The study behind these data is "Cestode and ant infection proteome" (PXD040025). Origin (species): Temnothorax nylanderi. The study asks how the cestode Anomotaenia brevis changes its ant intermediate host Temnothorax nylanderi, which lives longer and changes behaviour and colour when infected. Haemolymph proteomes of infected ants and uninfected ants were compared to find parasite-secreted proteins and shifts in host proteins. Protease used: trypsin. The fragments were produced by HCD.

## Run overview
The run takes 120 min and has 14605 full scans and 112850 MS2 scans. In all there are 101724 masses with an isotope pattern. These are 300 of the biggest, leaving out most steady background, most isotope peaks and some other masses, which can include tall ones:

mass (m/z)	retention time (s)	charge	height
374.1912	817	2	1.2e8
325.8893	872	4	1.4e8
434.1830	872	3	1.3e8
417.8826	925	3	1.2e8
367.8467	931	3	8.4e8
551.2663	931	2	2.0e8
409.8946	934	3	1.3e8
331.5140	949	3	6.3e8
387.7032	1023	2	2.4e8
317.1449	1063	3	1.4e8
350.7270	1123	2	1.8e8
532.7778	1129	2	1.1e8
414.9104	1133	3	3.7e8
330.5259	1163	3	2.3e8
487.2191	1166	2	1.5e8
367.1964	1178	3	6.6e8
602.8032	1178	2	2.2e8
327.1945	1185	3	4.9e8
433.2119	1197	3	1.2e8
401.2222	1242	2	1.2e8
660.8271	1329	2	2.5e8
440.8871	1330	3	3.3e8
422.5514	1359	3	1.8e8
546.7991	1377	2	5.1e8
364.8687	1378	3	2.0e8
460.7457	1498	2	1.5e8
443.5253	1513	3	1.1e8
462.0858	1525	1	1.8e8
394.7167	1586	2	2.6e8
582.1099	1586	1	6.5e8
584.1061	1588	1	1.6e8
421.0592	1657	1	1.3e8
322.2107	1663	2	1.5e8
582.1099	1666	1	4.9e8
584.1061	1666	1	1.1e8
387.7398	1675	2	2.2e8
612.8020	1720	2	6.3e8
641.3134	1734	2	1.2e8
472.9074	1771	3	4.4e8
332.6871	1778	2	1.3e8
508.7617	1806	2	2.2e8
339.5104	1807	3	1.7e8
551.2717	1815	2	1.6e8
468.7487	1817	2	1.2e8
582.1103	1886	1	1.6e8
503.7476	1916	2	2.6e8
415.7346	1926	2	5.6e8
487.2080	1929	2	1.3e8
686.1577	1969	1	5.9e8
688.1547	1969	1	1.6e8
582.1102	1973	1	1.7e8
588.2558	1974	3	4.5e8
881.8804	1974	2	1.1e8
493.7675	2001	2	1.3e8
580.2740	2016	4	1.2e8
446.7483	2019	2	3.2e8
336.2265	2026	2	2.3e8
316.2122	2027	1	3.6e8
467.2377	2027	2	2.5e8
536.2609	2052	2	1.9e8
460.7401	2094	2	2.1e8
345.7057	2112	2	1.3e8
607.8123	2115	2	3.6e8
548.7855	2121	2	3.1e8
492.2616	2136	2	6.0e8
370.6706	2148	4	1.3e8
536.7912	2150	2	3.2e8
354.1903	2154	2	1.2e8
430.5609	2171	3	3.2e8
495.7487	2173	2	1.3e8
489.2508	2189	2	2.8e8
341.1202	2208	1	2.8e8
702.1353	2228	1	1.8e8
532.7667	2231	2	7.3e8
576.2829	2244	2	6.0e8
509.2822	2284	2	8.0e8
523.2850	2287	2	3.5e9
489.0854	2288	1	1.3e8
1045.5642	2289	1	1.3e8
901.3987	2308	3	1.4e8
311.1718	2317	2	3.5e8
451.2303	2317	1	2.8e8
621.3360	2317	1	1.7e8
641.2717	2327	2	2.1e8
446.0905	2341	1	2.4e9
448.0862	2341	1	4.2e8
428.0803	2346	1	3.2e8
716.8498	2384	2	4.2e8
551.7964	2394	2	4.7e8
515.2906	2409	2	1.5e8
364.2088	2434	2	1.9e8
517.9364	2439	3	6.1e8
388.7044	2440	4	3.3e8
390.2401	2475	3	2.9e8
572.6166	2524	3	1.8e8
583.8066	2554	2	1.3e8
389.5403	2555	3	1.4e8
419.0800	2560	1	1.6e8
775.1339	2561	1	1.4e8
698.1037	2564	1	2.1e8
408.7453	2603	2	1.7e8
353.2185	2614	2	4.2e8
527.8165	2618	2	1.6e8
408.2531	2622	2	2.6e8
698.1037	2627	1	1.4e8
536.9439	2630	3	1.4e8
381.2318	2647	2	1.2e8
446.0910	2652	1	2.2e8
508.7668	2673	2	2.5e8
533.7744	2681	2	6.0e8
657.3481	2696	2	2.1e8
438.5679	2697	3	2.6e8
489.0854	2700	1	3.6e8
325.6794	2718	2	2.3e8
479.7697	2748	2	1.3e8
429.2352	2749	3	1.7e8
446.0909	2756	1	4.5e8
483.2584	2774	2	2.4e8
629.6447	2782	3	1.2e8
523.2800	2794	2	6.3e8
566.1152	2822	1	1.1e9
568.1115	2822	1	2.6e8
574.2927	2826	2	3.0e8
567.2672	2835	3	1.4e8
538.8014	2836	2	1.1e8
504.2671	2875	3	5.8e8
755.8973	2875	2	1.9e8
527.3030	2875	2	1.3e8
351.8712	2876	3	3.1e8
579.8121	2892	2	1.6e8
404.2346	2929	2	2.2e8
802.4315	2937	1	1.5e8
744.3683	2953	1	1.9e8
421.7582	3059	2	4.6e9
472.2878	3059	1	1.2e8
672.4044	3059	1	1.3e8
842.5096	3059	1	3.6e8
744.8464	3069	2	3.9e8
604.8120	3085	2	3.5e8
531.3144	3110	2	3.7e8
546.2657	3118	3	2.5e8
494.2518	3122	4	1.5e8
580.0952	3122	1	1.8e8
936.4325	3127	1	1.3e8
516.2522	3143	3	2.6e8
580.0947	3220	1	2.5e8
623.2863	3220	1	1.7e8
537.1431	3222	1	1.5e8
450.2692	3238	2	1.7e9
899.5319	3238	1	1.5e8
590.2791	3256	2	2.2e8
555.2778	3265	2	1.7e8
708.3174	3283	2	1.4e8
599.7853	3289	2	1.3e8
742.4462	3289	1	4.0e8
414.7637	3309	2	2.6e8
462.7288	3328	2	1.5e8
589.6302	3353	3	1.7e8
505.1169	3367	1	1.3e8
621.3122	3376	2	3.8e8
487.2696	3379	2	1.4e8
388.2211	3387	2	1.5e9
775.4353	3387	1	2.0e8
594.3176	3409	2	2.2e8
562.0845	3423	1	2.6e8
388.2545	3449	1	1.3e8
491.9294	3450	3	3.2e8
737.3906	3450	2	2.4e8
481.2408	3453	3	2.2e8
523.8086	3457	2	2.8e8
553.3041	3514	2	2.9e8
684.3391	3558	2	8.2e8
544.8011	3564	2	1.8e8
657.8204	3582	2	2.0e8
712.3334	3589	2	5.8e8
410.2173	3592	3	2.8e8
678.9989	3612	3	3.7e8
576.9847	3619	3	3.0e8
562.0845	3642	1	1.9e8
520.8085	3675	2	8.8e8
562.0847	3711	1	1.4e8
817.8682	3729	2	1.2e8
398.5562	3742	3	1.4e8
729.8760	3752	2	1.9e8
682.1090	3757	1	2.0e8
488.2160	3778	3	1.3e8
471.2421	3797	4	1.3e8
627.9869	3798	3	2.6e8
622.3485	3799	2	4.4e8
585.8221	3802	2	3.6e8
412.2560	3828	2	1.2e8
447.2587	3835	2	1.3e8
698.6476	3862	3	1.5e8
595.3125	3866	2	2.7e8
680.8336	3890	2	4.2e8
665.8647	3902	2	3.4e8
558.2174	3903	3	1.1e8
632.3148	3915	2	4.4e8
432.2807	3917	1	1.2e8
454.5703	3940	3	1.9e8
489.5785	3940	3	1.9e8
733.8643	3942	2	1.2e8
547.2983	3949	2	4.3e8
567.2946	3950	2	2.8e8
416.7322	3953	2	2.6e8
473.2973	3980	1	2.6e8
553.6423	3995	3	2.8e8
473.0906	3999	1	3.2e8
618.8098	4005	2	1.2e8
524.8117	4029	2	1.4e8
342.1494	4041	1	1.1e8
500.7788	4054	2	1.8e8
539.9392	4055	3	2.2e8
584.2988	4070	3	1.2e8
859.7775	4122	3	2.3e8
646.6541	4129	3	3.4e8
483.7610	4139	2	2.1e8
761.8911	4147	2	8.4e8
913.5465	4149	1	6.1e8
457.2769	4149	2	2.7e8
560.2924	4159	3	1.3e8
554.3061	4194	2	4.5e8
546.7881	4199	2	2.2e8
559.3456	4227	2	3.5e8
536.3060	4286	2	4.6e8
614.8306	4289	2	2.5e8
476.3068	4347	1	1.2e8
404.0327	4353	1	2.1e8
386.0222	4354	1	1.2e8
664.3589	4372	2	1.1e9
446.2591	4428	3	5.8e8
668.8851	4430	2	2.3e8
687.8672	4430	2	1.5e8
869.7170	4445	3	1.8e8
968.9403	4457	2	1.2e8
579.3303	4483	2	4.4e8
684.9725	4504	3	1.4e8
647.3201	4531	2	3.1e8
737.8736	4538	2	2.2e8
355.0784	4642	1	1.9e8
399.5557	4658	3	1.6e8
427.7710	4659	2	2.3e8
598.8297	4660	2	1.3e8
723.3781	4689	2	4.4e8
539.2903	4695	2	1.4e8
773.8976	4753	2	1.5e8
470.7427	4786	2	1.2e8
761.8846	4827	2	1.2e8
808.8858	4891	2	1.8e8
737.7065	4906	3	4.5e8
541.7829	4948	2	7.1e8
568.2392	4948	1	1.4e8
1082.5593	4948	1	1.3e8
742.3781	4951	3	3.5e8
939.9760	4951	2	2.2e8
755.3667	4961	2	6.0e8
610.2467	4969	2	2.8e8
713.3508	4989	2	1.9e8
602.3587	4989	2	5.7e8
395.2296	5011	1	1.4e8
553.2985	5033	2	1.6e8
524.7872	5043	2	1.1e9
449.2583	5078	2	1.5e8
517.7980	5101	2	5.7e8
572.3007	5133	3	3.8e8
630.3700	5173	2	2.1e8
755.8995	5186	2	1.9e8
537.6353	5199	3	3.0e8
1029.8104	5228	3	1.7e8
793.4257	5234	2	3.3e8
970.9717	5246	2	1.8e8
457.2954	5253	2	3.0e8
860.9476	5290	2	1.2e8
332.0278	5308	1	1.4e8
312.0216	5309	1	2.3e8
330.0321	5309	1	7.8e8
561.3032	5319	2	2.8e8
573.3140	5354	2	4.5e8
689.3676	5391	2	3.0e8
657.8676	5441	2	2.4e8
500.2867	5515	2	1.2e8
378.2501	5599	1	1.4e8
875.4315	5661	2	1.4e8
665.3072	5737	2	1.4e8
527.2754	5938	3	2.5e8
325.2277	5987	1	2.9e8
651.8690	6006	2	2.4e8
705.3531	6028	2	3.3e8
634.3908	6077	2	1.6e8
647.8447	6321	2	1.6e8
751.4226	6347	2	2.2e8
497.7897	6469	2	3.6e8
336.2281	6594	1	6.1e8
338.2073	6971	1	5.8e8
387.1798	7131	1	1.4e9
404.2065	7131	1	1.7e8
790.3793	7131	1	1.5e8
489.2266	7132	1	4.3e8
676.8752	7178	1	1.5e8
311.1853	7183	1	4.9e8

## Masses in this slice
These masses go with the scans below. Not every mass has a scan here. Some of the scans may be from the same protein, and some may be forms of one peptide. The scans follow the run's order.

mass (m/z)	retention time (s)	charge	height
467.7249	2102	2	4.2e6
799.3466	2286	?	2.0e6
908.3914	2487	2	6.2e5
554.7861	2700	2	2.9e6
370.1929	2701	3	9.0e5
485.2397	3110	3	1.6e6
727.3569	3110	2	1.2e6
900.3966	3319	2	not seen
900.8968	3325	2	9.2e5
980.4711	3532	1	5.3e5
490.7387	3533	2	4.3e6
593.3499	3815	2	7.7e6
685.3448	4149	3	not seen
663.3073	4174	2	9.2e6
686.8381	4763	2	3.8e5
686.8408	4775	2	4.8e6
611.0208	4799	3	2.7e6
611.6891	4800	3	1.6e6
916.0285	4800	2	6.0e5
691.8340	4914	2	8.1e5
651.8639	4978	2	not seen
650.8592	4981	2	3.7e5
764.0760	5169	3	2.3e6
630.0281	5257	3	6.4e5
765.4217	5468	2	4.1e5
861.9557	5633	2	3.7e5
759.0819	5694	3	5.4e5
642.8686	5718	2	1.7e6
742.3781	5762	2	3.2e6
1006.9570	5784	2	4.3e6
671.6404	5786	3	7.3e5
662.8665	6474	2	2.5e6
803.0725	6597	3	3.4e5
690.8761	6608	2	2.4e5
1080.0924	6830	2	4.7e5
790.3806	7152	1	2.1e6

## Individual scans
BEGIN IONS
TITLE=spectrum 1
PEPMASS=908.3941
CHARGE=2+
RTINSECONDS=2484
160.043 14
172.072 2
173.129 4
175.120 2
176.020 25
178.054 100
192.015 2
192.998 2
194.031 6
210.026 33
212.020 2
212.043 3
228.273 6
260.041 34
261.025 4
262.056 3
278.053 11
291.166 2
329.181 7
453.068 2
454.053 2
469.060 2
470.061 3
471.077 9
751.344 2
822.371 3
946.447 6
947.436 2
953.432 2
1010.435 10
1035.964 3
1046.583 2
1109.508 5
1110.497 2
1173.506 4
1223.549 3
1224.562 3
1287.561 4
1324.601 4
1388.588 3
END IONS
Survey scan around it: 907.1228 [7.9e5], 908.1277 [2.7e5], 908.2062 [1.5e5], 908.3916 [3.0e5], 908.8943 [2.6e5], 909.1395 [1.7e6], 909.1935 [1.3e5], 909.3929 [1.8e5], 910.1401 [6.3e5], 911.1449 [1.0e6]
Peptide: GNAGQTNYGMANSVM[+15.9949]ER [90%]
Source protein: Fatty acid synthase (LOC112463257, A0A6J1QTV7, Temnothorax curvispinosus)
Assigned peaks: 175.120 -> y1 +R, 751.344 -> y6, 822.371 -> y7 +A, 953.432 -> y8 +M, 1010.435 -> y9 +G, 1173.506 -> y10 +Y, 1287.561 -> y11 +N, 1388.588 -> y12 +T, 172.072 -> b2 +GN, 946.447 -> y9-64, 1109.508 -> y10-64, 1223.549 -> y11-64, 1324.601 -> y12-64, 1224.562 -> y11-64 13C

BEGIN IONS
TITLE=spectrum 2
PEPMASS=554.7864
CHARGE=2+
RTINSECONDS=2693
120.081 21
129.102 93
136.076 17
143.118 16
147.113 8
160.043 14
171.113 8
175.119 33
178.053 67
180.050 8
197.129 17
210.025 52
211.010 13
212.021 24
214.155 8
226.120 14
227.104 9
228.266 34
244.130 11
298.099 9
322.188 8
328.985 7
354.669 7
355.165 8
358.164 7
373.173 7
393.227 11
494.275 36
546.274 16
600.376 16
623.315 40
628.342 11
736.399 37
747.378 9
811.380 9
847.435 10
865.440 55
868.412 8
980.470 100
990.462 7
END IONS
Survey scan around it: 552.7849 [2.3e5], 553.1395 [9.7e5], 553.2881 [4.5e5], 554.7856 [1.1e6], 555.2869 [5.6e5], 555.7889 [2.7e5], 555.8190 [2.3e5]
Peptide: KDELETAFR [99%]
Source protein: Fatty acid synthase (LOC112463257, A0A6J1QTV7, Temnothorax curvispinosus)
Assigned peaks: 175.119 -> y1 +R, 322.188 -> y2 +F, 393.227 -> y3 +A, 494.275 -> y4 +T, 623.315 -> y5 +E, 736.399 -> y6 +L, 865.440 -> y7 +E, 980.470 -> y8 +D, 244.130 -> b2 +KD, 373.173 -> b3 +E, 847.435 -> y7-18, 226.120 -> b2-18, 227.104 -> b2-17, 355.165 -> b3-18, 546.274 -> parent-17(2+), 358.164 -> int(DEL), 120.081 -> immonium F

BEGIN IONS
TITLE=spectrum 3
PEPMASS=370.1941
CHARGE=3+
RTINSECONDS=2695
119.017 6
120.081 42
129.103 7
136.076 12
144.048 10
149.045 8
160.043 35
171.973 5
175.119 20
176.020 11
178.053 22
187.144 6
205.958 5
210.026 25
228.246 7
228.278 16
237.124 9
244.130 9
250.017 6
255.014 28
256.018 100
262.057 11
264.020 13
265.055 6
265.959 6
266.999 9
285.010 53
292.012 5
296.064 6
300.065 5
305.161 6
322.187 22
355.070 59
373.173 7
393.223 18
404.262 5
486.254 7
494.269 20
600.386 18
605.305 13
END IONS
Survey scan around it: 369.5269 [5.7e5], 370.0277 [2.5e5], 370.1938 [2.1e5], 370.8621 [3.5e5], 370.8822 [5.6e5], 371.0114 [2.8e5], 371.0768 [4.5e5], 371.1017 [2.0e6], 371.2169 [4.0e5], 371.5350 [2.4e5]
Same neutral mass as scan 2, in a different charge state and at about the same time. The peaks in common include that scan's b2, b3, y1, y2, y3 and y4.
Peptide: KDELETAFR [99%]
Source protein: Fatty acid synthase (LOC112463257, A0A6J1QTV7, Temnothorax curvispinosus)
Assigned peaks: 175.119 -> y1 +R, 322.187 -> y2 +F, 393.223 -> y3 +A, 494.269 -> y4 +T, 244.130 -> b2 +KD, 373.173 -> b3 +E, 486.254 -> b4 +L, 305.161 -> y2-17, 605.305 -> y5-18, 120.081 -> immonium F

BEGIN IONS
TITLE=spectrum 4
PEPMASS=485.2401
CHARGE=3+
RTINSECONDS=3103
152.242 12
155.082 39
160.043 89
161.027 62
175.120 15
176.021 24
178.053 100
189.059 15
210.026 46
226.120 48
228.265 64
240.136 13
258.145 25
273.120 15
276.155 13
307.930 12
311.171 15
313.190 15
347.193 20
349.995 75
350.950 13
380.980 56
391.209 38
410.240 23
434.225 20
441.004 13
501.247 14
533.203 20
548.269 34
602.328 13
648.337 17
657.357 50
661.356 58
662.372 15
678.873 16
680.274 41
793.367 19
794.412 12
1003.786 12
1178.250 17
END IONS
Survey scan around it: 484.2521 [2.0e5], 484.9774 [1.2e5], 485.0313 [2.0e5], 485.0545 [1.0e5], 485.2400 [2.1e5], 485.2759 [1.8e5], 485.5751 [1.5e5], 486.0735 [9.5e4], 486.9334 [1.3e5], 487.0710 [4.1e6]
Peptide: KDC[+57.0215]EFILNSAEK [99%]
Source protein: Fatty acid synthase (LOC112463257, A0A6J1QTV7, Temnothorax curvispinosus)
Assigned peaks: 276.155 -> y2 +EK, 347.193 -> y3 +A, 434.225 -> y4 +S, 548.269 -> y5 +N, 661.356 -> y6 +L, 533.203 -> b4, 680.274 -> b5 +F, 793.367 -> b6 +I, 258.145 -> y2-18, 226.120 -> b2-18, 273.120 -> int(NSA)

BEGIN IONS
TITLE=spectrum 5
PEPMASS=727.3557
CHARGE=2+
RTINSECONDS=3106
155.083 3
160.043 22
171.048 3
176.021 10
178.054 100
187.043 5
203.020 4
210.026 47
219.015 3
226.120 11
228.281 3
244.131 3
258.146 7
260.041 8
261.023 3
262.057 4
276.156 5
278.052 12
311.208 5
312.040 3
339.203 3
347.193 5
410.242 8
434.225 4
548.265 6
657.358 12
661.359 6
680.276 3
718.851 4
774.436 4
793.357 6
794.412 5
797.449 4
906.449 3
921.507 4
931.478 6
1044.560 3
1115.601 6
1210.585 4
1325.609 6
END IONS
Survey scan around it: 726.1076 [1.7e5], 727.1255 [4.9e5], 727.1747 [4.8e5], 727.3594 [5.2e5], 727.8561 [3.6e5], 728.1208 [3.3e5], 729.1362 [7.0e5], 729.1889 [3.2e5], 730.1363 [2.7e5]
The same neutral mass as scan 4, in a different charge state and at about the same time. Recurring here: that scan's b5, b6, y2, y3, y4, y5 and y6.
Peptide: KDC[+57.0215]EFILNSAEK [99%]
Source protein: Fatty acid synthase (LOC112463257, A0A6J1QTV7, Temnothorax curvispinosus)
Assigned peaks: 276.156 -> y2 +EK, 347.193 -> y3 +A, 434.225 -> y4 +S, 548.265 -> y5 +N, 661.359 -> y6 +L, 774.436 -> y7 +I, 921.507 -> y8 +F, 1210.585 -> y10 +C[+57.0215]E, 1325.609 -> y11 +D, 244.131 -> b2 +KD, 680.276 -> b5 +C[+57.0215]EF, 793.357 -> b6 +I, 906.449 -> b7 +L, 258.146 -> y2-18, 226.120 -> b2-18, 718.851 -> parent-17(2+)

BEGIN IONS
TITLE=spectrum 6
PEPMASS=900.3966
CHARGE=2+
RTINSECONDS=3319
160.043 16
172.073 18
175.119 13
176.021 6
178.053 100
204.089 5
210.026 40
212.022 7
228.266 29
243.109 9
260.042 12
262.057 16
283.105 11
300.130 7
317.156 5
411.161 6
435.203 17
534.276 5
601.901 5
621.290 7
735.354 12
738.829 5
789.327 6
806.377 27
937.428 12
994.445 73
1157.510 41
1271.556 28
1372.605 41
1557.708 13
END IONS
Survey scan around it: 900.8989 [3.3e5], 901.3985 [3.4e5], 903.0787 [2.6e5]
Against scan 1, the neutral mass is about 15.99 Da lighter. The peaks in common include that scan's b2 and y1. Moved by the same mass: that scan's y6 to 735.354, y7 to 806.377, y8 to 937.428, y9 to 994.445, y10 to 1157.510.
Peptide: GNAGQTNYGMANSVMER [99%]
Source protein: Fatty acid synthase (LOC112463257, A0A6J1QTV7, Temnothorax curvispinosus)
Assigned peaks: 175.119 -> y1 +R, 435.203 -> y3 +ME, 534.276 -> y4 +V, 735.354 -> y6 +NS, 806.377 -> y7 +A, 937.428 -> y8 +M, 994.445 -> y9 +G, 1157.510 -> y10 +Y, 1271.556 -> y11 +N, 1372.605 -> y12 +T, 172.073 -> b2 +GN, 243.109 -> b3 +A, 300.130 -> b4 +G, 283.105 -> b4-17, 411.161 -> b5-17, 789.327 -> b8-17

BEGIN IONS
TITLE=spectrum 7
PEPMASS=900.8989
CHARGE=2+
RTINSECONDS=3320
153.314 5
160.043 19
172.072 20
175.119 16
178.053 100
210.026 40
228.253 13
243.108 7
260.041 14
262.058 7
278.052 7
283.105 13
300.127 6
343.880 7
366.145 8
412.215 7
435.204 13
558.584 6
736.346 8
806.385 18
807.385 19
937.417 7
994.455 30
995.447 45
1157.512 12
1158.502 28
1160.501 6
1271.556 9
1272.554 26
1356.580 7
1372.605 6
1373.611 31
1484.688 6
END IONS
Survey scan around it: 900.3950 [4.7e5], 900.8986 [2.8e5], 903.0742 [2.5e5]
Peptide: GNAGQTNYGMANSVMER via the M+1 peak [99%]
Source protein: Fatty acid synthase (LOC112463257, A0A6J1QTV7, Temnothorax curvispinosus)
Assigned peaks: 175.119 -> y1 +R, 435.204 -> y3 +ME, 806.385 -> y7, 937.417 -> y8 +M, 994.455 -> y9 +G, 1157.512 -> y10 +Y, 1271.556 -> y11 +N, 1372.605 -> y12 +T, 172.072 -> b2 +GN, 243.108 -> b3 +A, 283.105 -> b4-17, 807.385 -> y7 13C, 1272.554 -> y11 13C, 1373.611 -> y12 13C

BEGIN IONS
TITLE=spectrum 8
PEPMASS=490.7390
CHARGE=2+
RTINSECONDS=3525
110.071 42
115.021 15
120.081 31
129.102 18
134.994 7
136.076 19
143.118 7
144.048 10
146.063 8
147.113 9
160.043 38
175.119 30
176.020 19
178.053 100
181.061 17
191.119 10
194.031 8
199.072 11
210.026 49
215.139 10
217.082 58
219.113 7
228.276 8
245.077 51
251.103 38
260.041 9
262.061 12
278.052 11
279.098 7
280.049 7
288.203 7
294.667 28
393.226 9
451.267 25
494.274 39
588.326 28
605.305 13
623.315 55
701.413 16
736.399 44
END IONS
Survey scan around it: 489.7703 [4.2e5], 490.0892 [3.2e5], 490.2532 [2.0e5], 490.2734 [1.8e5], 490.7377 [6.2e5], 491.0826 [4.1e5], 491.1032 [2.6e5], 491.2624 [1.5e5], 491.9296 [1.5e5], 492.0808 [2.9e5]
Compared with scan 2, the neutral mass is about 128.09 Da lighter. The peaks in common include scan 2's y1, y3, y4, y5 and y6. Moved by the same mass: that scan's b3 to 245.077 (b2 here).
Peptide: DELETAFR [99%]
Source protein: Fatty acid synthase (LOC112463257, A0A6J1QTV7, Temnothorax curvispinosus)
Assigned peaks: 175.119 -> y1 +R, 393.226 -> y3 +AF, 494.274 -> y4 +T, 623.315 -> y5 +E, 736.399 -> y6 +L, 245.077 -> b2 +DE, 605.305 -> y5-18, 217.082 -> a2, 120.081 -> immonium F

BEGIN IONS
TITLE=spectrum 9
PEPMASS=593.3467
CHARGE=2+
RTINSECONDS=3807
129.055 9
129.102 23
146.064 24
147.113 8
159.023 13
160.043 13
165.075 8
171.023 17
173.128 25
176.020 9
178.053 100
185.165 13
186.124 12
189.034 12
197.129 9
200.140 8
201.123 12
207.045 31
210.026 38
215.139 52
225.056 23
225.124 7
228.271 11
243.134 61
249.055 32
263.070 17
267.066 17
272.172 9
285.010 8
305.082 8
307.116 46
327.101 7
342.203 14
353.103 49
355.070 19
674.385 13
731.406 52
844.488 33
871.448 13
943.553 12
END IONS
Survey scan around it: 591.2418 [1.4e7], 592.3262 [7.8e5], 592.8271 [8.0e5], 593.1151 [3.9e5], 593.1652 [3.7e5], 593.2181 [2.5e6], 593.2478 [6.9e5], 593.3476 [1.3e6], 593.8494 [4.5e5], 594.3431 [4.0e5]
Peptide: ELVIGGTLQQK [99%]
Source protein: Fatty acid synthase (LOC112463257, A0A6J1QTV7, Temnothorax curvispinosus)
Assigned peaks: 147.113 -> y1 +K, 674.385 -> y6, 731.406 -> y7 +G, 844.488 -> y8 +I, 943.553 -> y9 +V, 243.134 -> b2 +EL, 342.203 -> b3 +V, 129.102 -> y1-18, 225.124 -> b2-18, 215.139 -> a2

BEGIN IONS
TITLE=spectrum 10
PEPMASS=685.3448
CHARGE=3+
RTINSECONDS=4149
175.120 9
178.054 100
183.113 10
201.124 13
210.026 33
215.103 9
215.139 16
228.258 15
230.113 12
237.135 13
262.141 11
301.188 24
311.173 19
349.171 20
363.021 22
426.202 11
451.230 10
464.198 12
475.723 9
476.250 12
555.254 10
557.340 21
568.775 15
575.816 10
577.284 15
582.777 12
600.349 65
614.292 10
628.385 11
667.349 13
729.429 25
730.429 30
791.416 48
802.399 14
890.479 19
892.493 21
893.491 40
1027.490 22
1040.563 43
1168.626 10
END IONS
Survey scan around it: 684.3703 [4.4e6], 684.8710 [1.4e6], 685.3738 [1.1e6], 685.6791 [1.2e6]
Peptide: VDVHYIEGNHVTILDSDK [99%]
Source protein: Fatty acid synthase (LOC112463257, A0A6J1QTV7, Temnothorax curvispinosus)
Assigned peaks: 262.141 -> y2 +DK, 349.171 -> y3 +S, 464.198 -> y4 +D, 577.284 -> y5 +L, 791.416 -> y7 +TI, 890.479 -> y8 +V, 802.399 -> y14(2+), 215.103 -> b2 +VD, 451.230 -> b4 +VH, 614.292 -> b5 +Y, 1027.490 -> b9, 582.777 -> b10(2+) +H
Probable second peptide in the scan: VTQFYTAPTAIR (2+, m/z 684.37): 175.120 -> y1, 201.124 -> b2, 476.250 -> b4, 557.340 -> y5, 729.429 -> y7, 892.493 -> y8

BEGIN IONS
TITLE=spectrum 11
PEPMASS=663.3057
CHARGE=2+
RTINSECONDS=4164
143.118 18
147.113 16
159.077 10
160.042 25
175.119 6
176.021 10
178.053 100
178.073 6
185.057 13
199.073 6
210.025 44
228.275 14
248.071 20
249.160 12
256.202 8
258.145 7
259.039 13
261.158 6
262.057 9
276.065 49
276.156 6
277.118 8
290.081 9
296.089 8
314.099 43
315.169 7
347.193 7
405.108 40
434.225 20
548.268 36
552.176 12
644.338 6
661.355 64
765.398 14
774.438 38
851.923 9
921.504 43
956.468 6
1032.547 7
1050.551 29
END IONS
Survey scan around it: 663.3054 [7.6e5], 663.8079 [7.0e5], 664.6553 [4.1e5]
Compared with scan 5, the neutral mass is about 128.10 Da lighter. Shared peaks include that scan's y2, y3, y4, y5, y6, y7 and y8. Moved by the same mass: that scan's b5 to 552.176 (b4 here).
Peptide: DC[+57.0215]EFILNSAEK [99%]
Source protein: Fatty acid synthase (LOC112463257, A0A6J1QTV7, Temnothorax curvispinosus)
Assigned peaks: 147.113 -> y1 +K, 276.156 -> y2 +E, 347.193 -> y3 +A, 434.225 -> y4 +S, 548.268 -> y5 +N, 661.355 -> y6 +L, 774.438 -> y7 +I, 921.504 -> y8 +F, 1050.551 -> y9 +E, 276.065 -> b2 +DC[+57.0215], 405.108 -> b3 +E, 552.176 -> b4 +F, 258.145 -> y2-18, 1032.547 -> y9-18, 248.071 -> a2, 159.077 -> int(SA), 261.158 -> int(FI), 277.118 -> int(EF), 290.081 -> int(C[+57.0215]E), 315.169 -> int(LNS)

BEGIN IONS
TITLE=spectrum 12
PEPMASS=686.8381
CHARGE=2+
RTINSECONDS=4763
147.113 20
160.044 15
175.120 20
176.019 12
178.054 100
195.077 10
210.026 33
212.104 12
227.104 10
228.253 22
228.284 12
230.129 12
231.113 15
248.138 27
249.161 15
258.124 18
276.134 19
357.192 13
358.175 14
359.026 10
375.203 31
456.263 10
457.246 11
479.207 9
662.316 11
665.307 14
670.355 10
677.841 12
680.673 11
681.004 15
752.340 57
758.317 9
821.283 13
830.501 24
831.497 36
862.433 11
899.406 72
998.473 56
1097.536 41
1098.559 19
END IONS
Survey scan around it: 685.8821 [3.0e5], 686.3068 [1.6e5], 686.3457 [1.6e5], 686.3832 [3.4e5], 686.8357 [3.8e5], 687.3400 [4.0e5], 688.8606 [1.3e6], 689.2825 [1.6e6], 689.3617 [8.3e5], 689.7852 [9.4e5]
Peptide: QFVVFSSVSC[+57.0215]GR [99%]
Source protein: Fatty acid synthase (LOC112463257, A0A6J1QTV7, Temnothorax curvispinosus)
Assigned peaks: 175.120 -> y1 +R, 479.207 -> y4 +SC[+57.0215]G, 665.307 -> y6 +SV, 752.340 -> y7 +S, 899.406 -> y8 +F, 998.473 -> y9 +V, 1097.536 -> y10 +V, 276.134 -> b2 +QF, 375.203 -> b3 +V, 258.124 -> b2-18, 357.192 -> b3-18, 358.175 -> b3-17, 456.263 -> b4-18, 457.246 -> b4-17, 248.138 -> a2, 677.841 -> parent-18(2+)

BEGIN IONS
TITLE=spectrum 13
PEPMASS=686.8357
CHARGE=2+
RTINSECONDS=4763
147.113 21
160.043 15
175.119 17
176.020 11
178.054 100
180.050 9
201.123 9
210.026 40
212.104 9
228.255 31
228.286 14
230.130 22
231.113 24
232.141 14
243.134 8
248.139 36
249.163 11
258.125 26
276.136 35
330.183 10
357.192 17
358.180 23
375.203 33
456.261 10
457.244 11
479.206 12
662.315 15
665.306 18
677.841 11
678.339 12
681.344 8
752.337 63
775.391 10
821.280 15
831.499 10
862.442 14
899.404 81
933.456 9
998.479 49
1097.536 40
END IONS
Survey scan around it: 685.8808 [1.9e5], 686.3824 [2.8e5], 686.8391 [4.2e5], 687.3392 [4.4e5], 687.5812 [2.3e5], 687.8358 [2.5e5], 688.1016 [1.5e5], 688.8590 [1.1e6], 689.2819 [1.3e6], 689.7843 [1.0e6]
Same precursor as scan 12 and at about the same time. Shared peaks include that scan's b3, y1, y4, y6, y7, y8, y9 and y10.
Peptide: QFVVFSSVSC[+57.0215]GR [99%]
Source protein: Fatty acid synthase (LOC112463257, A0A6J1QTV7, Temnothorax curvispinosus)
Assigned peaks: 175.119 -> y1 +R, 232.141 -> y2 +G, 479.206 -> y4 +SC[+57.0215], 665.306 -> y6 +SV, 752.337 -> y7 +S, 899.404 -> y8 +F, 998.479 -> y9 +V, 1097.536 -> y10 +V, 276.136 -> b2 +QF, 375.203 -> b3 +V, 258.125 -> b2-18, 357.192 -> b3-18, 358.180 -> b3-17, 456.261 -> b4-18, 457.244 -> b4-17, 248.139 -> a2, 677.841 -> parent-18(2+), 678.339 -> parent-18(2+) 13C

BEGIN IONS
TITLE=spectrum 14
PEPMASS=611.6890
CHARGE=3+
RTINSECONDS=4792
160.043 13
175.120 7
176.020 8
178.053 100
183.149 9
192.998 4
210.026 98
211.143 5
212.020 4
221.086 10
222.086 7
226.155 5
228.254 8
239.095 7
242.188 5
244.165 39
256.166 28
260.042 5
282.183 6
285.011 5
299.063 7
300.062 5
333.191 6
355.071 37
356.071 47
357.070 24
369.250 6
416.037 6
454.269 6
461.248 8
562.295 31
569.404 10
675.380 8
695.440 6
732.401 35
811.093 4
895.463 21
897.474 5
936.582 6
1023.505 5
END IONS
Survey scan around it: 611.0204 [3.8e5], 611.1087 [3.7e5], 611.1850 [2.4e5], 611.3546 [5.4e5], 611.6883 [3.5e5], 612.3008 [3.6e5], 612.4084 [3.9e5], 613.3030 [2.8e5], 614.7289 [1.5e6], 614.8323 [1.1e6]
Peptide: IKPIATALQYGLTQTGR via the M+2 peak [99%]
Source protein: Fatty acid synthase (LOC112463257, A0A6J1QTV7, Temnothorax curvispinosus)
Assigned peaks: 175.120 -> y1 +R, 333.191 -> y3 +TG, 461.248 -> y4 +Q, 562.295 -> y5 +T, 675.380 -> y6 +L, 732.401 -> y7 +G, 895.463 -> y8 +Y, 1023.505 -> y9 +Q, 242.188 -> b2 +IK, 695.440 -> b7, 936.582 -> b9 +LQ, 282.183 -> int(PIA), 454.269 -> int(PIATA)

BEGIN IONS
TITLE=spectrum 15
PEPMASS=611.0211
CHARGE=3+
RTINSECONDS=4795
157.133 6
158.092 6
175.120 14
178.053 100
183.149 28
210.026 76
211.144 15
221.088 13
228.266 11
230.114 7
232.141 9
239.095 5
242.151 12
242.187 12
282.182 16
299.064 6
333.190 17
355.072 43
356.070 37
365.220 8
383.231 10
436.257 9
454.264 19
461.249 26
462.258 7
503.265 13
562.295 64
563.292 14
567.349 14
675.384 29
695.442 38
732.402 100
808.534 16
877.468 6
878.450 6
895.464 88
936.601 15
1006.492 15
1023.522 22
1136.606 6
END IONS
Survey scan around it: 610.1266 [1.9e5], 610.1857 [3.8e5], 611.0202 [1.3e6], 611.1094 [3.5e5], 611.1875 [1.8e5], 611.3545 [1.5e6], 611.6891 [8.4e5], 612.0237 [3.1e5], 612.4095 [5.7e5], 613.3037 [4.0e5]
Peptide: IKPIATALQYGLTQTGR [99%]
Source protein: Fatty acid synthase (LOC112463257, A0A6J1QTV7, Temnothorax curvispinosus)
Assigned peaks: 175.120 -> y1 +R, 232.141 -> y2 +G, 333.190 -> y3 +T, 461.249 -> y4 +Q, 562.295 -> y5 +T, 675.384 -> y6 +L, 732.402 -> y7 +G, 895.464 -> y8 +Y, 1023.522 -> y9 +Q, 1136.606 -> y10 +L, 242.187 -> b2 +IK, 695.442 -> b7, 808.534 -> b8 +L, 936.601 -> b9 +Q, 158.092 -> y1-17, 877.468 -> y8-18, 878.450 -> y8-17, 1006.492 -> y9-17, 503.265 -> y9-18(2+), 183.149 -> int(PI-28), 211.144 -> int(PI), 230.114 -> int(TQ), 242.151 -> int(LQ), 282.182 -> int(PIA), 383.231 -> int(PIAT), 454.264 -> int(PIATA), 567.349 -> int(PIATAL)

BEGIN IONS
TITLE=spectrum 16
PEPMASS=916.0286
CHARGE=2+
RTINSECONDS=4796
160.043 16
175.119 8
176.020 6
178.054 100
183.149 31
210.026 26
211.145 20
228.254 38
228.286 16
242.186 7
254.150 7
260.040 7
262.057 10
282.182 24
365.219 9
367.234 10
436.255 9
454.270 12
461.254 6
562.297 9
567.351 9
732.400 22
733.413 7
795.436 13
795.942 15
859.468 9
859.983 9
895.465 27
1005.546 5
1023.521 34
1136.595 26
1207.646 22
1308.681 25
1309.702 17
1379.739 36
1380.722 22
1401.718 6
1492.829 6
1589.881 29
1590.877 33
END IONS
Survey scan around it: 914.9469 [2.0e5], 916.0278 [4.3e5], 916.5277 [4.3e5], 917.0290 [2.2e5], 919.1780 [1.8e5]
Same neutral mass as scan 15, in a different charge state and at about the same time. The peaks in common include that scan's b2, y1, y4, y5, y7, y8, y9 and y10.
Peptide: IKPIATALQYGLTQTGR [99%]
Source protein: Fatty acid synthase (LOC112463257, A0A6J1QTV7, Temnothorax curvispinosus)
Assigned peaks: 175.119 -> y1 +R, 461.254 -> y4 +QTG, 562.297 -> y5 +T, 732.400 -> y7 +GL, 895.465 -> y8 +Y, 1023.521 -> y9 +Q, 1136.595 -> y10 +L, 1207.646 -> y11 +A, 1308.681 -> y12 +T, 1379.739 -> y13 +A, 1492.829 -> y14 +I, 1589.881 -> y15 +P, 795.436 -> y15(2+), 859.468 -> y16(2+) +K, 242.186 -> b2 +IK, 282.182 -> int(PIA), 567.351 -> int(PIATAL), 795.942 -> y15(2+) 13C, 1590.877 -> y15 13C

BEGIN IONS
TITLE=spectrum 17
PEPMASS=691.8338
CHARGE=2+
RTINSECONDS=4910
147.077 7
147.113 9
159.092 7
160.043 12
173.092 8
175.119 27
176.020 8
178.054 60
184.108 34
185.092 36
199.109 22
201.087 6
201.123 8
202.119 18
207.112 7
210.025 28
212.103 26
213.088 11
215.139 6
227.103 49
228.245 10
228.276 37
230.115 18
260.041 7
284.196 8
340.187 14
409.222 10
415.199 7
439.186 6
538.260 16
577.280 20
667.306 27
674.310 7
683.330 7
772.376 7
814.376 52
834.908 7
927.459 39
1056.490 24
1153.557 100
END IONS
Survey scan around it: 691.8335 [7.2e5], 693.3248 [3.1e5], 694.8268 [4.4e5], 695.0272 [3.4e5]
Peptide: QTPELFEESFR [99%]
Source protein: Fatty acid synthase (LOC112463257, A0A6J1QTV7, Temnothorax curvispinosus)
Assigned peaks: 175.119 -> y1 +R, 409.222 -> y3 +SF, 538.260 -> y4 +E, 667.306 -> y5 +E, 814.376 -> y6 +F, 927.459 -> y7 +L, 1056.490 -> y8 +E, 1153.557 -> y9 +P, 577.280 -> y9(2+), 230.115 -> b2 +QT, 212.103 -> b2-18, 213.088 -> b2-17, 439.186 -> b4-17, 202.119 -> a2, 683.330 -> parent-17(2+), 199.109 -> int(TP), 227.103 -> int(PE), 340.187 -> int(PEL)

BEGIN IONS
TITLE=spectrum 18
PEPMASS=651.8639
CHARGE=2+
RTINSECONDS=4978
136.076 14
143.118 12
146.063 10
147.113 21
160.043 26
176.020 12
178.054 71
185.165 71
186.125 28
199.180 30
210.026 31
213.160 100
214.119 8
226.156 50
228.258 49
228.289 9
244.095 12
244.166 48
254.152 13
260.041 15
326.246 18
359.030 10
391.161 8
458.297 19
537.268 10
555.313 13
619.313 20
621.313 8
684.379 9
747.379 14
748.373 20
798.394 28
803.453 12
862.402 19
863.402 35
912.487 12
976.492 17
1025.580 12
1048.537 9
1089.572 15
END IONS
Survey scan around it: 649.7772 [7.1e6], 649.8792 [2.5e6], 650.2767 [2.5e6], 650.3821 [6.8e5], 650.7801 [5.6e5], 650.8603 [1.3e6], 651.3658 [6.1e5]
Peptide: LVLIDGAPDM[+15.9949]LK via the M+2 peak [98%]
Source protein: Fatty acid synthase (LOC112463257, A0A6J1QTV7, Temnothorax curvispinosus)
Assigned peaks: 147.113 -> y1 +K, 619.313 -> y5, 747.379 -> y7 +GA, 862.402 -> y8 +D, 213.160 -> b2 +LV, 326.246 -> b3 +L, 555.313 -> y5-64, 185.165 -> a2, 244.095 -> int(DGA), 863.402 -> y8 13C

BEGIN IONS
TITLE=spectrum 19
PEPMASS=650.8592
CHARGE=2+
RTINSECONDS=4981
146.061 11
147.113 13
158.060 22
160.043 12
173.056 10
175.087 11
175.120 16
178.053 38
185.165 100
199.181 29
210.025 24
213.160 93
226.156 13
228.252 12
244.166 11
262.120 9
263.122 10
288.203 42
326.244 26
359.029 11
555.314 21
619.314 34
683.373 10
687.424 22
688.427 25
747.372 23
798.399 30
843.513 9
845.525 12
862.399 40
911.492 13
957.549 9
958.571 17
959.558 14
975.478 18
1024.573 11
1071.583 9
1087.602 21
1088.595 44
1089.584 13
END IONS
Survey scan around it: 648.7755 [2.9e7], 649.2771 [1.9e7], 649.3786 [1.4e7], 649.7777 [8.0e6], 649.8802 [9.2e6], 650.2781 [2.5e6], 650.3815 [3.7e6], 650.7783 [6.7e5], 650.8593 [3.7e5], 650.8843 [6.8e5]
Peptide: LVLIDGAPDM[+15.9949]LK [70%]; or something unlisted [30%]
Source protein: Fatty acid synthase (LOC112463257, A0A6J1QTV7, Temnothorax curvispinosus), if the peptide is right
Assigned peaks: 147.113 -> y1 +K, 619.314 -> y5, 747.372 -> y7 +GA, 862.399 -> y8 +D, 975.478 -> y9 +I, 213.160 -> b2 +LV, 326.244 -> b3 +L, 555.314 -> y5-64, 683.373 -> y7-64, 798.399 -> y8-64, 1024.573 -> y10-64, 185.165 -> a2

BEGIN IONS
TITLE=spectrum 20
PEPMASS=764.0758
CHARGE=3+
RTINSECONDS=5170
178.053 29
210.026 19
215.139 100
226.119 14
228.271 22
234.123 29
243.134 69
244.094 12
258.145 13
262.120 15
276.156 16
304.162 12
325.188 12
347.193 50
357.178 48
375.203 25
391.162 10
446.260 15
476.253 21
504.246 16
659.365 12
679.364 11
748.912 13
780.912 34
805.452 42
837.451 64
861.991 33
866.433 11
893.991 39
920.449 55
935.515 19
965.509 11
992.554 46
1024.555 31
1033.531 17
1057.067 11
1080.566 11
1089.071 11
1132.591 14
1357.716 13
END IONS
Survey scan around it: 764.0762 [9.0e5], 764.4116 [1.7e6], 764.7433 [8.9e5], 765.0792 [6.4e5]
Peptide: LENFLLQDRPVVSSM[+15.9949]VVAEK [99%]
Source protein: Fatty acid synthase (LOC112463257, A0A6J1QTV7, Temnothorax curvispinosus)
Assigned peaks: 276.156 -> y2 +EK, 347.193 -> y3 +A, 446.260 -> y4 +V, 866.433 -> y8, 965.509 -> y9 +V, 659.365 -> y12(2+) +RPV, 780.912 -> y14(2+) +QD, 837.451 -> y15(2+) +L, 893.991 -> y16(2+) +L, 1024.555 -> y18(2+) +NF, 1089.071 -> y19(2+) +E, 243.134 -> b2 +LE, 357.178 -> b3 +N, 504.246 -> b4 +F, 258.145 -> y2-18, 748.912 -> y14-64(2+), 805.452 -> y15-64(2+), 861.991 -> y16-64(2+), 992.554 -> y18-64(2+), 1057.067 -> y19-64(2+), 1080.566 -> y19-17(2+), 215.139 -> a2, 476.253 -> a4, 234.123 -> int(NF-28), 244.094 -> int(EN), 262.120 -> int(NF), 375.203 -> int(NFL), 391.162 -> int(ENF)

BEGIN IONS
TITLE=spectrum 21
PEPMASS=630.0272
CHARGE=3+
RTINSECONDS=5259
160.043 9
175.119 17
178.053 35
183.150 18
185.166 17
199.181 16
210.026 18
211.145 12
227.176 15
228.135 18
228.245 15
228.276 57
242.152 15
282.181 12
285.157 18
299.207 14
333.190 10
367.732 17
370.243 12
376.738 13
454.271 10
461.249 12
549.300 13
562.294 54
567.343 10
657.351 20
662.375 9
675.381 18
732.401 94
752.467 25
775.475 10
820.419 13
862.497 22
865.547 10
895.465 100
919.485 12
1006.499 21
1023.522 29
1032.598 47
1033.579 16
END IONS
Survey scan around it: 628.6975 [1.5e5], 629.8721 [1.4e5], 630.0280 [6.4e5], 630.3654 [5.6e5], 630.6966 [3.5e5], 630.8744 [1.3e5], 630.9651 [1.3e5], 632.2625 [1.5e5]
Relative to scan 16, the neutral mass is about 57.02 Da heavier. Shared peaks include that scan's y1, y4, y5, y7, y8 and y9. Shifted by that mass: scan 16's b2 to 299.207.
Peptide: [+57.0215]-IKPIATALQYGLTQTGR [60%]; or IK[+57.0215]PIATALQYGLTQTGR [10%]; or something unlisted [30%]
Source protein: Fatty acid synthase (LOC112463257, A0A6J1QTV7, Temnothorax curvispinosus), if the peptide is right
Assigned peaks (first sequence): 175.119 -> y1 +R, 333.190 -> y3 +TG, 461.249 -> y4 +Q, 562.294 -> y5 +T, 675.381 -> y6 +L, 732.401 -> y7 +G, 895.465 -> y8 +Y, 1023.522 -> y9 +Q, 299.207 -> b2 +[+57.0215]-IK, 752.467 -> b7, 376.738 -> b7(2+), 865.547 -> b8 +L, 1006.499 -> y9-17, 282.181 -> b2-17, 367.732 -> b7-18(2+), 183.150 -> int(PI-28), 211.145 -> int(PI), 242.152 -> int(LQ)

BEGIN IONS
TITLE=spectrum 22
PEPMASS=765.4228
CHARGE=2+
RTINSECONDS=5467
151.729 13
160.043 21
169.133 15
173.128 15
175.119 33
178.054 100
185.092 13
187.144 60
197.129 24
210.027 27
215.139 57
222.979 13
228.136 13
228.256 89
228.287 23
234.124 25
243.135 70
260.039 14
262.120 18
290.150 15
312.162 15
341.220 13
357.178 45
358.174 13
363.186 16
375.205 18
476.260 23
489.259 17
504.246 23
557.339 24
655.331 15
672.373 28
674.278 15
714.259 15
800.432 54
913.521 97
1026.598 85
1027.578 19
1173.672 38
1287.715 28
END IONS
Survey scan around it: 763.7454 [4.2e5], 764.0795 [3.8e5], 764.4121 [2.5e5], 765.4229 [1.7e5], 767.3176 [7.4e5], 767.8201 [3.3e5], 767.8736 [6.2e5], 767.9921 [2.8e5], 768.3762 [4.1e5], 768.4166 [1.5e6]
Against scan 20, this peptide measures about 760.37 Da lighter. The peaks in common include that scan's b2, b3 and b4.
Peptide: LENFLLQDRPVVS [99%]
Source protein: Fatty acid synthase (LOC112463257, A0A6J1QTV7, Temnothorax curvispinosus)
Assigned peaks: 557.339 -> y5, 672.373 -> y6 +D, 800.432 -> y7 +Q, 913.521 -> y8 +L, 1026.598 -> y9 +L, 1173.672 -> y10 +F, 1287.715 -> y11 +N, 243.135 -> b2 +LE, 357.178 -> b3 +N, 504.246 -> b4 +F, 215.139 -> a2, 169.133 -> int(PV-28), 197.129 -> int(PV), 234.124 -> int(NF-28), 262.120 -> int(NF), 375.205 -> int(NFL)

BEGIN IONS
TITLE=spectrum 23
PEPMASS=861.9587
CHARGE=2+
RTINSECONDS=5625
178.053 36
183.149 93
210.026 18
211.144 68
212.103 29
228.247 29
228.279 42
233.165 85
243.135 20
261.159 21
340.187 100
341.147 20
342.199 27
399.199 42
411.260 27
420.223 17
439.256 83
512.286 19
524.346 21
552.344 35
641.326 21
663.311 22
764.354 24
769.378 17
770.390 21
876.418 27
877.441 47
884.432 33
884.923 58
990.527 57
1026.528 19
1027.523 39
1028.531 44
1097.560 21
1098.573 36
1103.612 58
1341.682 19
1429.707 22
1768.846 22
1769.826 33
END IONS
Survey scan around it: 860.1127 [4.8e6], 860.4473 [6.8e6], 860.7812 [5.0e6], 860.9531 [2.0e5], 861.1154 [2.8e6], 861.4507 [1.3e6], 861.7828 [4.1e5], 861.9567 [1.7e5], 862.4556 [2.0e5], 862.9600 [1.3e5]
Peptide: SYGVNVLIITGADASSR [90%]
Source protein: Fatty acid synthase (LOC112463257, A0A6J1QTV7, Temnothorax curvispinosus)
Assigned peaks: 420.223 -> y4, 663.311 -> y7 +GAD, 764.354 -> y8 +T, 877.441 -> y9 +I, 990.527 -> y10 +I, 1103.612 -> y11 +L

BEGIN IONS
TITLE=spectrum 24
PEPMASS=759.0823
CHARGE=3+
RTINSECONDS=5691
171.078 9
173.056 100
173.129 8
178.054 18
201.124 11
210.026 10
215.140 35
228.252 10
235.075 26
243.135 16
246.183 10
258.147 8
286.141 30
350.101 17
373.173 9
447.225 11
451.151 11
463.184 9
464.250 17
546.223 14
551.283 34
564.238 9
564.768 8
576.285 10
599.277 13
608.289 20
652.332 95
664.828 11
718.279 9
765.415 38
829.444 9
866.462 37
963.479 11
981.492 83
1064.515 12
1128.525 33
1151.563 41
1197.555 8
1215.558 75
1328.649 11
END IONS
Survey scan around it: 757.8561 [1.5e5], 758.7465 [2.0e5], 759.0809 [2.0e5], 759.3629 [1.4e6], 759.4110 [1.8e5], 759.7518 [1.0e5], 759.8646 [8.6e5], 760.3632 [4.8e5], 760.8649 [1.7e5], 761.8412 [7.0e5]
Peptide: LENFLLQDRPVVSSMVVAEK via the M+1 peak [50%]; or something unlisted [50%]
Source protein: Fatty acid synthase (LOC112463257, A0A6J1QTV7, Temnothorax curvispinosus), if the peptide is right
Assigned peaks: 829.444 -> y15(2+), 243.135 -> b2 +LE, 258.147 -> y2-18, 215.140 -> a2

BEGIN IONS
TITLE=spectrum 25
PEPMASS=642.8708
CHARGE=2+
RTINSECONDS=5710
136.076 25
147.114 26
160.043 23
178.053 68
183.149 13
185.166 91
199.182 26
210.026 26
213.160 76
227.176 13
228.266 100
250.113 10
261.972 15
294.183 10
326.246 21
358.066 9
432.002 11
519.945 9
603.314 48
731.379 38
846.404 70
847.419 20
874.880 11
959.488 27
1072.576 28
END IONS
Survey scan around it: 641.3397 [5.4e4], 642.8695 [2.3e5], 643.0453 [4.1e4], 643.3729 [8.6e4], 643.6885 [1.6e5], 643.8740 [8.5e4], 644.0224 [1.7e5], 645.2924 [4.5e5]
Peptide: LVLIDGAPDMLK [90%]
Source protein: Fatty acid synthase (LOC112463257, A0A6J1QTV7, Temnothorax curvispinosus)
Assigned peaks: 147.114 -> y1 +K, 603.314 -> y5, 731.379 -> y7 +GA, 846.404 -> y8 +D, 959.488 -> y9 +I, 1072.576 -> y10 +L, 213.160 -> b2 +LV, 326.246 -> b3 +L, 185.166 -> a2, 199.182 -> int(LI-28), 227.176 -> int(LI)

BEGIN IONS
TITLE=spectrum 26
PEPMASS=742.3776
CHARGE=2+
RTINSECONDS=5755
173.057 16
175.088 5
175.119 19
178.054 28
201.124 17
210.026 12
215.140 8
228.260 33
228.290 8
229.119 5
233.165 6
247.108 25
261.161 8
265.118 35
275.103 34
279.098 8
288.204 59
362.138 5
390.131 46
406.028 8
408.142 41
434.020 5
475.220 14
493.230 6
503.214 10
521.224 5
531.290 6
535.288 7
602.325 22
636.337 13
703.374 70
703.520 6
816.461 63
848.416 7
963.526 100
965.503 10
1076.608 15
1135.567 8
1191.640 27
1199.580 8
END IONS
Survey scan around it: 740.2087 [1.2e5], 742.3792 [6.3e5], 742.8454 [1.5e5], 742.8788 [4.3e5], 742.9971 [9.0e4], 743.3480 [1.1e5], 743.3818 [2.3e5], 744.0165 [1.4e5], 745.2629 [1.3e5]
Peptide: EYDIFLTAQDIR [99%]
Source protein: Fatty acid synthase (LOC112463257, A0A6J1QTV7, Temnothorax curvispinosus)
Assigned peaks: 175.119 -> y1 +R, 288.204 -> y2 +I, 531.290 -> y4 +QD, 602.325 -> y5 +A, 703.374 -> y6 +T, 816.461 -> y7 +L, 963.526 -> y8 +F, 1076.608 -> y9 +I, 1191.640 -> y10 +D, 408.142 -> b3 +EYD, 521.224 -> b4 +I, 275.103 -> b2-18, 390.131 -> b3-18, 503.214 -> b4-18, 265.118 -> a2, 493.230 -> a4, 201.124 -> int(DI-28), 215.140 -> int(LT), 229.119 -> int(DI), 233.165 -> int(IF-28), 261.161 -> int(IF), 279.098 -> int(YD)

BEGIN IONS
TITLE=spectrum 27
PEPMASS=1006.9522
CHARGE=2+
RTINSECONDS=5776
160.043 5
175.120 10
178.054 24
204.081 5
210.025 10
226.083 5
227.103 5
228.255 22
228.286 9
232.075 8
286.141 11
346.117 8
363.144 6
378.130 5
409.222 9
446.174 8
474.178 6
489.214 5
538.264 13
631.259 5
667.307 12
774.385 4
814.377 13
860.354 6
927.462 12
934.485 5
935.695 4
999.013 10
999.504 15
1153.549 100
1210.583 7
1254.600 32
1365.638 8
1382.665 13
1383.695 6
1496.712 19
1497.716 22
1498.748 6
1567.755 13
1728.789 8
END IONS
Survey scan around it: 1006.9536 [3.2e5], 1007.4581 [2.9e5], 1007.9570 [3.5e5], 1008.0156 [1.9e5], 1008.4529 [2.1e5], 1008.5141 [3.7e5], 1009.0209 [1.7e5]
Compared with scan 17, the neutral mass is about 630.24 Da heavier. Shared peaks include scan 17's y1, y3, y4, y5, y6, y7 and y9. Shifted by that mass: that scan's b2 to 860.354 (b8 here).
Peptide: DGIC[+57.0215]ANQTPELFEESFR [99%]
Source protein: Fatty acid synthase (LOC112463257, A0A6J1QTV7, Temnothorax curvispinosus)
Assigned peaks: 175.120 -> y1 +R, 409.222 -> y3 +SF, 538.264 -> y4 +E, 667.307 -> y5 +E, 814.377 -> y6 +F, 927.462 -> y7 +L, 1153.549 -> y9 +PE, 1254.600 -> y10 +T, 1382.665 -> y11 +Q, 1496.712 -> y12 +N, 1567.755 -> y13 +A, 286.141 -> b3 +DGI, 446.174 -> b4 +C[+57.0215], 631.259 -> b6 +AN, 860.354 -> b8 +QT, 1365.638 -> y11-17, 204.081 -> int(C[+57.0215]A-28), 227.103 -> int(PE), 232.075 -> int(C[+57.0215]A), 346.117 -> int(C[+57.0215]AN), 474.178 -> int(C[+57.0215]ANQ), 1497.716 -> y12 13C

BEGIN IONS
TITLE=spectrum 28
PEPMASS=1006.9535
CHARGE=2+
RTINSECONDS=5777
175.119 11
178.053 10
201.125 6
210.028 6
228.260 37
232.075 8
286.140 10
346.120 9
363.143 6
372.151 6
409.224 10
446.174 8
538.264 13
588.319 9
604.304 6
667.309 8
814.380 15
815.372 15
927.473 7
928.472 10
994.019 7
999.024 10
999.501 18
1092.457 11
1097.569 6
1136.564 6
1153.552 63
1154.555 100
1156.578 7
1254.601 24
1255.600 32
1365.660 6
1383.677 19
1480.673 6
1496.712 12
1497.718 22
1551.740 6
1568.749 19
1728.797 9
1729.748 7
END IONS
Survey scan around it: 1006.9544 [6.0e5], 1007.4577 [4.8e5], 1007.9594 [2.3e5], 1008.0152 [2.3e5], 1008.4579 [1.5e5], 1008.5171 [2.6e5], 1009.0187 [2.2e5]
Same precursor as scan 27 and at about the same time. Recurring here: that scan's y3, y4, y5, y6, y7, y9, y10 and y12.
Peptide: DGIC[+57.0215]ANQTPELFEESFR [99%]
Source protein: Fatty acid synthase (LOC112463257, A0A6J1QTV7, Temnothorax curvispinosus)
Assigned peaks: 175.119 -> y1 +R, 409.224 -> y3 +SF, 538.264 -> y4 +E, 667.309 -> y5 +E, 814.380 -> y6 +F, 927.473 -> y7 +L, 1153.552 -> y9 +PE, 1254.601 -> y10 +T, 1496.712 -> y12 +NQ, 286.140 -> b3 +DGI, 446.174 -> b4 +C[+57.0215], 1365.660 -> y11-17, 346.120 -> int(C[+57.0215]AN), 1255.600 -> y10 13C

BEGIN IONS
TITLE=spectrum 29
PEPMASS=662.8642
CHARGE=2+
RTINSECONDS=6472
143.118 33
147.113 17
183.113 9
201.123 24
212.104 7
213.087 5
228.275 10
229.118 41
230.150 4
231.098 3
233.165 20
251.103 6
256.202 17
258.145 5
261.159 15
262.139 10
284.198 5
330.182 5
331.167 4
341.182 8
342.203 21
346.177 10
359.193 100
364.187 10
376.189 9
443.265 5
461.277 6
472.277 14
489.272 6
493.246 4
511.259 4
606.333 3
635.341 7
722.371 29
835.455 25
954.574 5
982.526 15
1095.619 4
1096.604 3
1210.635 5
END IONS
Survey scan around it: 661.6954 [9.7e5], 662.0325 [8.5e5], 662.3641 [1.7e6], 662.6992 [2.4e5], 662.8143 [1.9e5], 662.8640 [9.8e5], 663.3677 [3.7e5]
Peptide: LDIFLSYLPDK via the M+1 peak [99%]
Source protein: Fatty acid synthase (LOC112463257, A0A6J1QTV7, Temnothorax curvispinosus)
Assigned peaks: 147.113 -> y1 +K, 262.139 -> y2 +D, 359.193 -> y3 +P, 472.277 -> y4 +L, 635.341 -> y5 +Y, 722.371 -> y6 +S, 835.455 -> y7 +L, 982.526 -> y8 +F, 1095.619 -> y9 +I, 1210.635 -> y10 +D, 229.118 -> b2 +LD, 342.203 -> b3 +I, 489.272 -> b4 +F, 341.182 -> y3-18, 201.123 -> a2, 461.277 -> a4, 213.087 -> int(PD), 233.165 -> int(IF-28), 251.103 -> int(SY), 261.159 -> int(IF), 346.177 -> int(LSY-18), 364.187 -> int(LSY), 376.189 -> int(DIF), 511.259 -> int(FLSY)

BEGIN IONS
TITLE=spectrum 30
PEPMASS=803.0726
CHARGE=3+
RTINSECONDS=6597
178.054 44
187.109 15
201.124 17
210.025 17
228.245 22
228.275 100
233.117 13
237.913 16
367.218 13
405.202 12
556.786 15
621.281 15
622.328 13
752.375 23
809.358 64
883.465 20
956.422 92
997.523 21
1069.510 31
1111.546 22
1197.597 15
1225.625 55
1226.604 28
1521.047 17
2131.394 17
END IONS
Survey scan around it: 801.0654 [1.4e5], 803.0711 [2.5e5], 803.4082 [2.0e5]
Peptide: EVSFHGILLDNLLFSTTDEEK [90%]
Source protein: Fatty acid synthase (LOC112463257, A0A6J1QTV7, Temnothorax curvispinosus)
Assigned peaks: 405.202 -> y3 +EEK, 621.281 -> y5 +TD, 809.358 -> y7 +ST, 956.422 -> y8 +F, 1069.510 -> y9 +L, 883.465 -> b8, 1225.625 -> b11 +LDN, 752.375 -> b7-18, 201.124 -> a2, 187.109 -> int(VS)

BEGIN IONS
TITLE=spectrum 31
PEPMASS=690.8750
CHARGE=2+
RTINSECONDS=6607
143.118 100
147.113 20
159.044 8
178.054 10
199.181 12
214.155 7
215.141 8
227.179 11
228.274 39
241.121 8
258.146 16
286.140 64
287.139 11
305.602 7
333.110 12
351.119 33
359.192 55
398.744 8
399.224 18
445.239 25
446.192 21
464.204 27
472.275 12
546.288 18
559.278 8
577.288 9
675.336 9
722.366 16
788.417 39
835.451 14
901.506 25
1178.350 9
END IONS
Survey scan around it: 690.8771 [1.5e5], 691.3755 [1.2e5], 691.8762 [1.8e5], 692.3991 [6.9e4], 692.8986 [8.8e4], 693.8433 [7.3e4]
Peptide: [+57.0215]-LDIFLSYLPDK [70%]; or something unlisted [30%]
Source protein: Fatty acid synthase (LOC112463257, A0A6J1QTV7, Temnothorax curvispinosus), if the peptide is right
Assigned peaks: 147.113 -> y1 +K, 359.192 -> y3 +PD, 472.275 -> y4 +L, 722.366 -> y6 +SY, 835.451 -> y7 +L, 286.140 -> b2 +[+57.0215]-LD, 399.224 -> b3 +I, 546.288 -> b4 +F, 143.118 -> a1, 258.146 -> a2

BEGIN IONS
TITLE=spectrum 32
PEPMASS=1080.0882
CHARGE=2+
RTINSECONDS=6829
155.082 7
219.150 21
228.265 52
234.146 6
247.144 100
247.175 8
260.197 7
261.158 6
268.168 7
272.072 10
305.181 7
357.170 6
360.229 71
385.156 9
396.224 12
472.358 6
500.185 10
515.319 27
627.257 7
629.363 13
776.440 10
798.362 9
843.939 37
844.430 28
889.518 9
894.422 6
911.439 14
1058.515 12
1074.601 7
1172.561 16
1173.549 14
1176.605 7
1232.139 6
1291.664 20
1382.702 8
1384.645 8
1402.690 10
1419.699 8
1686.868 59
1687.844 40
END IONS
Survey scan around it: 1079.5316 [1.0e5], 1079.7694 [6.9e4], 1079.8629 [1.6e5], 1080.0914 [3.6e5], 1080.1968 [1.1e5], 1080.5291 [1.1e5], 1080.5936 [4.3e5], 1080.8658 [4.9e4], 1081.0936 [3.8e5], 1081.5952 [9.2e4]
Peptide: VFLLPGIQGC[+57.0215]GQIFNPLASK [99%]
Source protein: Fatty acid synthase (LOC112463257, A0A6J1QTV7, Temnothorax curvispinosus)
Assigned peaks: 234.146 -> y2 +SK, 305.181 -> y3 +A, 515.319 -> y5 +PL, 629.363 -> y6 +N, 776.440 -> y7 +F, 889.518 -> y8 +I, 1074.601 -> y10 +GQ, 1291.664 -> y12 +GC[+57.0215], 1419.699 -> y13 +Q, 1686.868 -> y16 +PGI, 843.939 -> y16(2+), 247.144 -> b2 +VF, 360.229 -> b3 +L, 1402.690 -> y13-17, 219.150 -> a2, 155.082 -> int(PG), 261.158 -> int(FL), 268.168 -> int(LPG), 396.224 -> int(PGIQ)

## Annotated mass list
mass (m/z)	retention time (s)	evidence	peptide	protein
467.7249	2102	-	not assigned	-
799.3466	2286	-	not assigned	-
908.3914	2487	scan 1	GNAGQTNYGMANSVM[+15.9949]ER	Fatty acid synthase (A0A6J1QTV7)
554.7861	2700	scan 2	KDELETAFR	Fatty acid synthase (A0A6J1QTV7)
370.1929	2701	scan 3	KDELETAFR	Fatty acid synthase (A0A6J1QTV7)
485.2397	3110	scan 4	KDC[+57.0215]EFILNSAEK	Fatty acid synthase (A0A6J1QTV7)
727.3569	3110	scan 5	KDC[+57.0215]EFILNSAEK	Fatty acid synthase (A0A6J1QTV7)
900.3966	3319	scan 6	GNAGQTNYGMANSVMER	Fatty acid synthase (A0A6J1QTV7)
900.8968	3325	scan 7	GNAGQTNYGMANSVMER via the M+1 peak	Fatty acid synthase (A0A6J1QTV7)
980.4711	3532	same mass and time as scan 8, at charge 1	DELETAFR	Fatty acid synthase (A0A6J1QTV7)
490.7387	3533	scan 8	DELETAFR	Fatty acid synthase (A0A6J1QTV7)
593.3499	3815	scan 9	ELVIGGTLQQK	Fatty acid synthase (A0A6J1QTV7)
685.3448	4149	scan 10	VDVHYIEGNHVTILDSDK	Fatty acid synthase (A0A6J1QTV7)
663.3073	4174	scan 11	DC[+57.0215]EFILNSAEK	Fatty acid synthase (A0A6J1QTV7)
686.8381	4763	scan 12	QFVVFSSVSC[+57.0215]GR	Fatty acid synthase (A0A6J1QTV7)
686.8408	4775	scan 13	QFVVFSSVSC[+57.0215]GR	Fatty acid synthase (A0A6J1QTV7)
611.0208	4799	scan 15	IKPIATALQYGLTQTGR	Fatty acid synthase (A0A6J1QTV7)
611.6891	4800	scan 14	IKPIATALQYGLTQTGR via the M+2 peak	Fatty acid synthase (A0A6J1QTV7)
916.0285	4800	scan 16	IKPIATALQYGLTQTGR	Fatty acid synthase (A0A6J1QTV7)
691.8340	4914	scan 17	QTPELFEESFR	Fatty acid synthase (A0A6J1QTV7)
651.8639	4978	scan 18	LVLIDGAPDM[+15.9949]LK via the M+2 peak	Fatty acid synthase (A0A6J1QTV7)
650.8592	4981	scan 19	LVLIDGAPDM[+15.9949]LK (uncertain)	Fatty acid synthase (A0A6J1QTV7), if the peptide is right
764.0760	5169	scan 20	LENFLLQDRPVVSSM[+15.9949]VVAEK	Fatty acid synthase (A0A6J1QTV7)
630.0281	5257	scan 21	[+57.0215]-IKPIATALQYGLTQTGR (uncertain)	Fatty acid synthase (A0A6J1QTV7), if the peptide is right
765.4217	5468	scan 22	LENFLLQDRPVVS	Fatty acid synthase (A0A6J1QTV7)
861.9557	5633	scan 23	SYGVNVLIITGADASSR	Fatty acid synthase (A0A6J1QTV7)
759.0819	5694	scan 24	LENFLLQDRPVVSSMVVAEK via the M+1 peak (only a guess)	Fatty acid synthase (A0A6J1QTV7), if the peptide is right
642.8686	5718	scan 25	LVLIDGAPDMLK	Fatty acid synthase (A0A6J1QTV7)
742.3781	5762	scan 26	EYDIFLTAQDIR	Fatty acid synthase (A0A6J1QTV7)
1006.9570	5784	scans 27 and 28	DGIC[+57.0215]ANQTPELFEESFR	Fatty acid synthase (A0A6J1QTV7)
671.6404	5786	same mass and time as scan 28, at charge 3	DGIC[+57.0215]ANQTPELFEESFR	Fatty acid synthase (A0A6J1QTV7)
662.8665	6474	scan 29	LDIFLSYLPDK via the M+1 peak	Fatty acid synthase (A0A6J1QTV7)
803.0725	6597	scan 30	EVSFHGILLDNLLFSTTDEEK	Fatty acid synthase (A0A6J1QTV7)
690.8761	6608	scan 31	[+57.0215]-LDIFLSYLPDK (uncertain)	Fatty acid synthase (A0A6J1QTV7), if the peptide is right
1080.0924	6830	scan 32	VFLLPGIQGC[+57.0215]GQIFNPLASK	Fatty acid synthase (A0A6J1QTV7)
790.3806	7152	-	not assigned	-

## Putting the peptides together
- Scans 1, 2, 3, 4, 5, 6, 7, 8, 9, 10, 11, 12, 13, 14, 15, 16, 17, 18, 20, 22, 23, 25, 26, 27, 28, 29, 30 and 32: 19 peptides of Fatty acid synthase (LOC112463257, A0A6J1QTV7, Temnothorax curvispinosus). These scans cover residues 1684-1704, 1730-1738, 1826-1854, 1870-1886, 1908-1936, 1971-1981, 1989-2008, 2060-2071, 2136-2172, 2226-2237, 2286-2296 and 2358-2375 of its 2411 residues. Scans 19, 21, 24 and 31 may belong here too.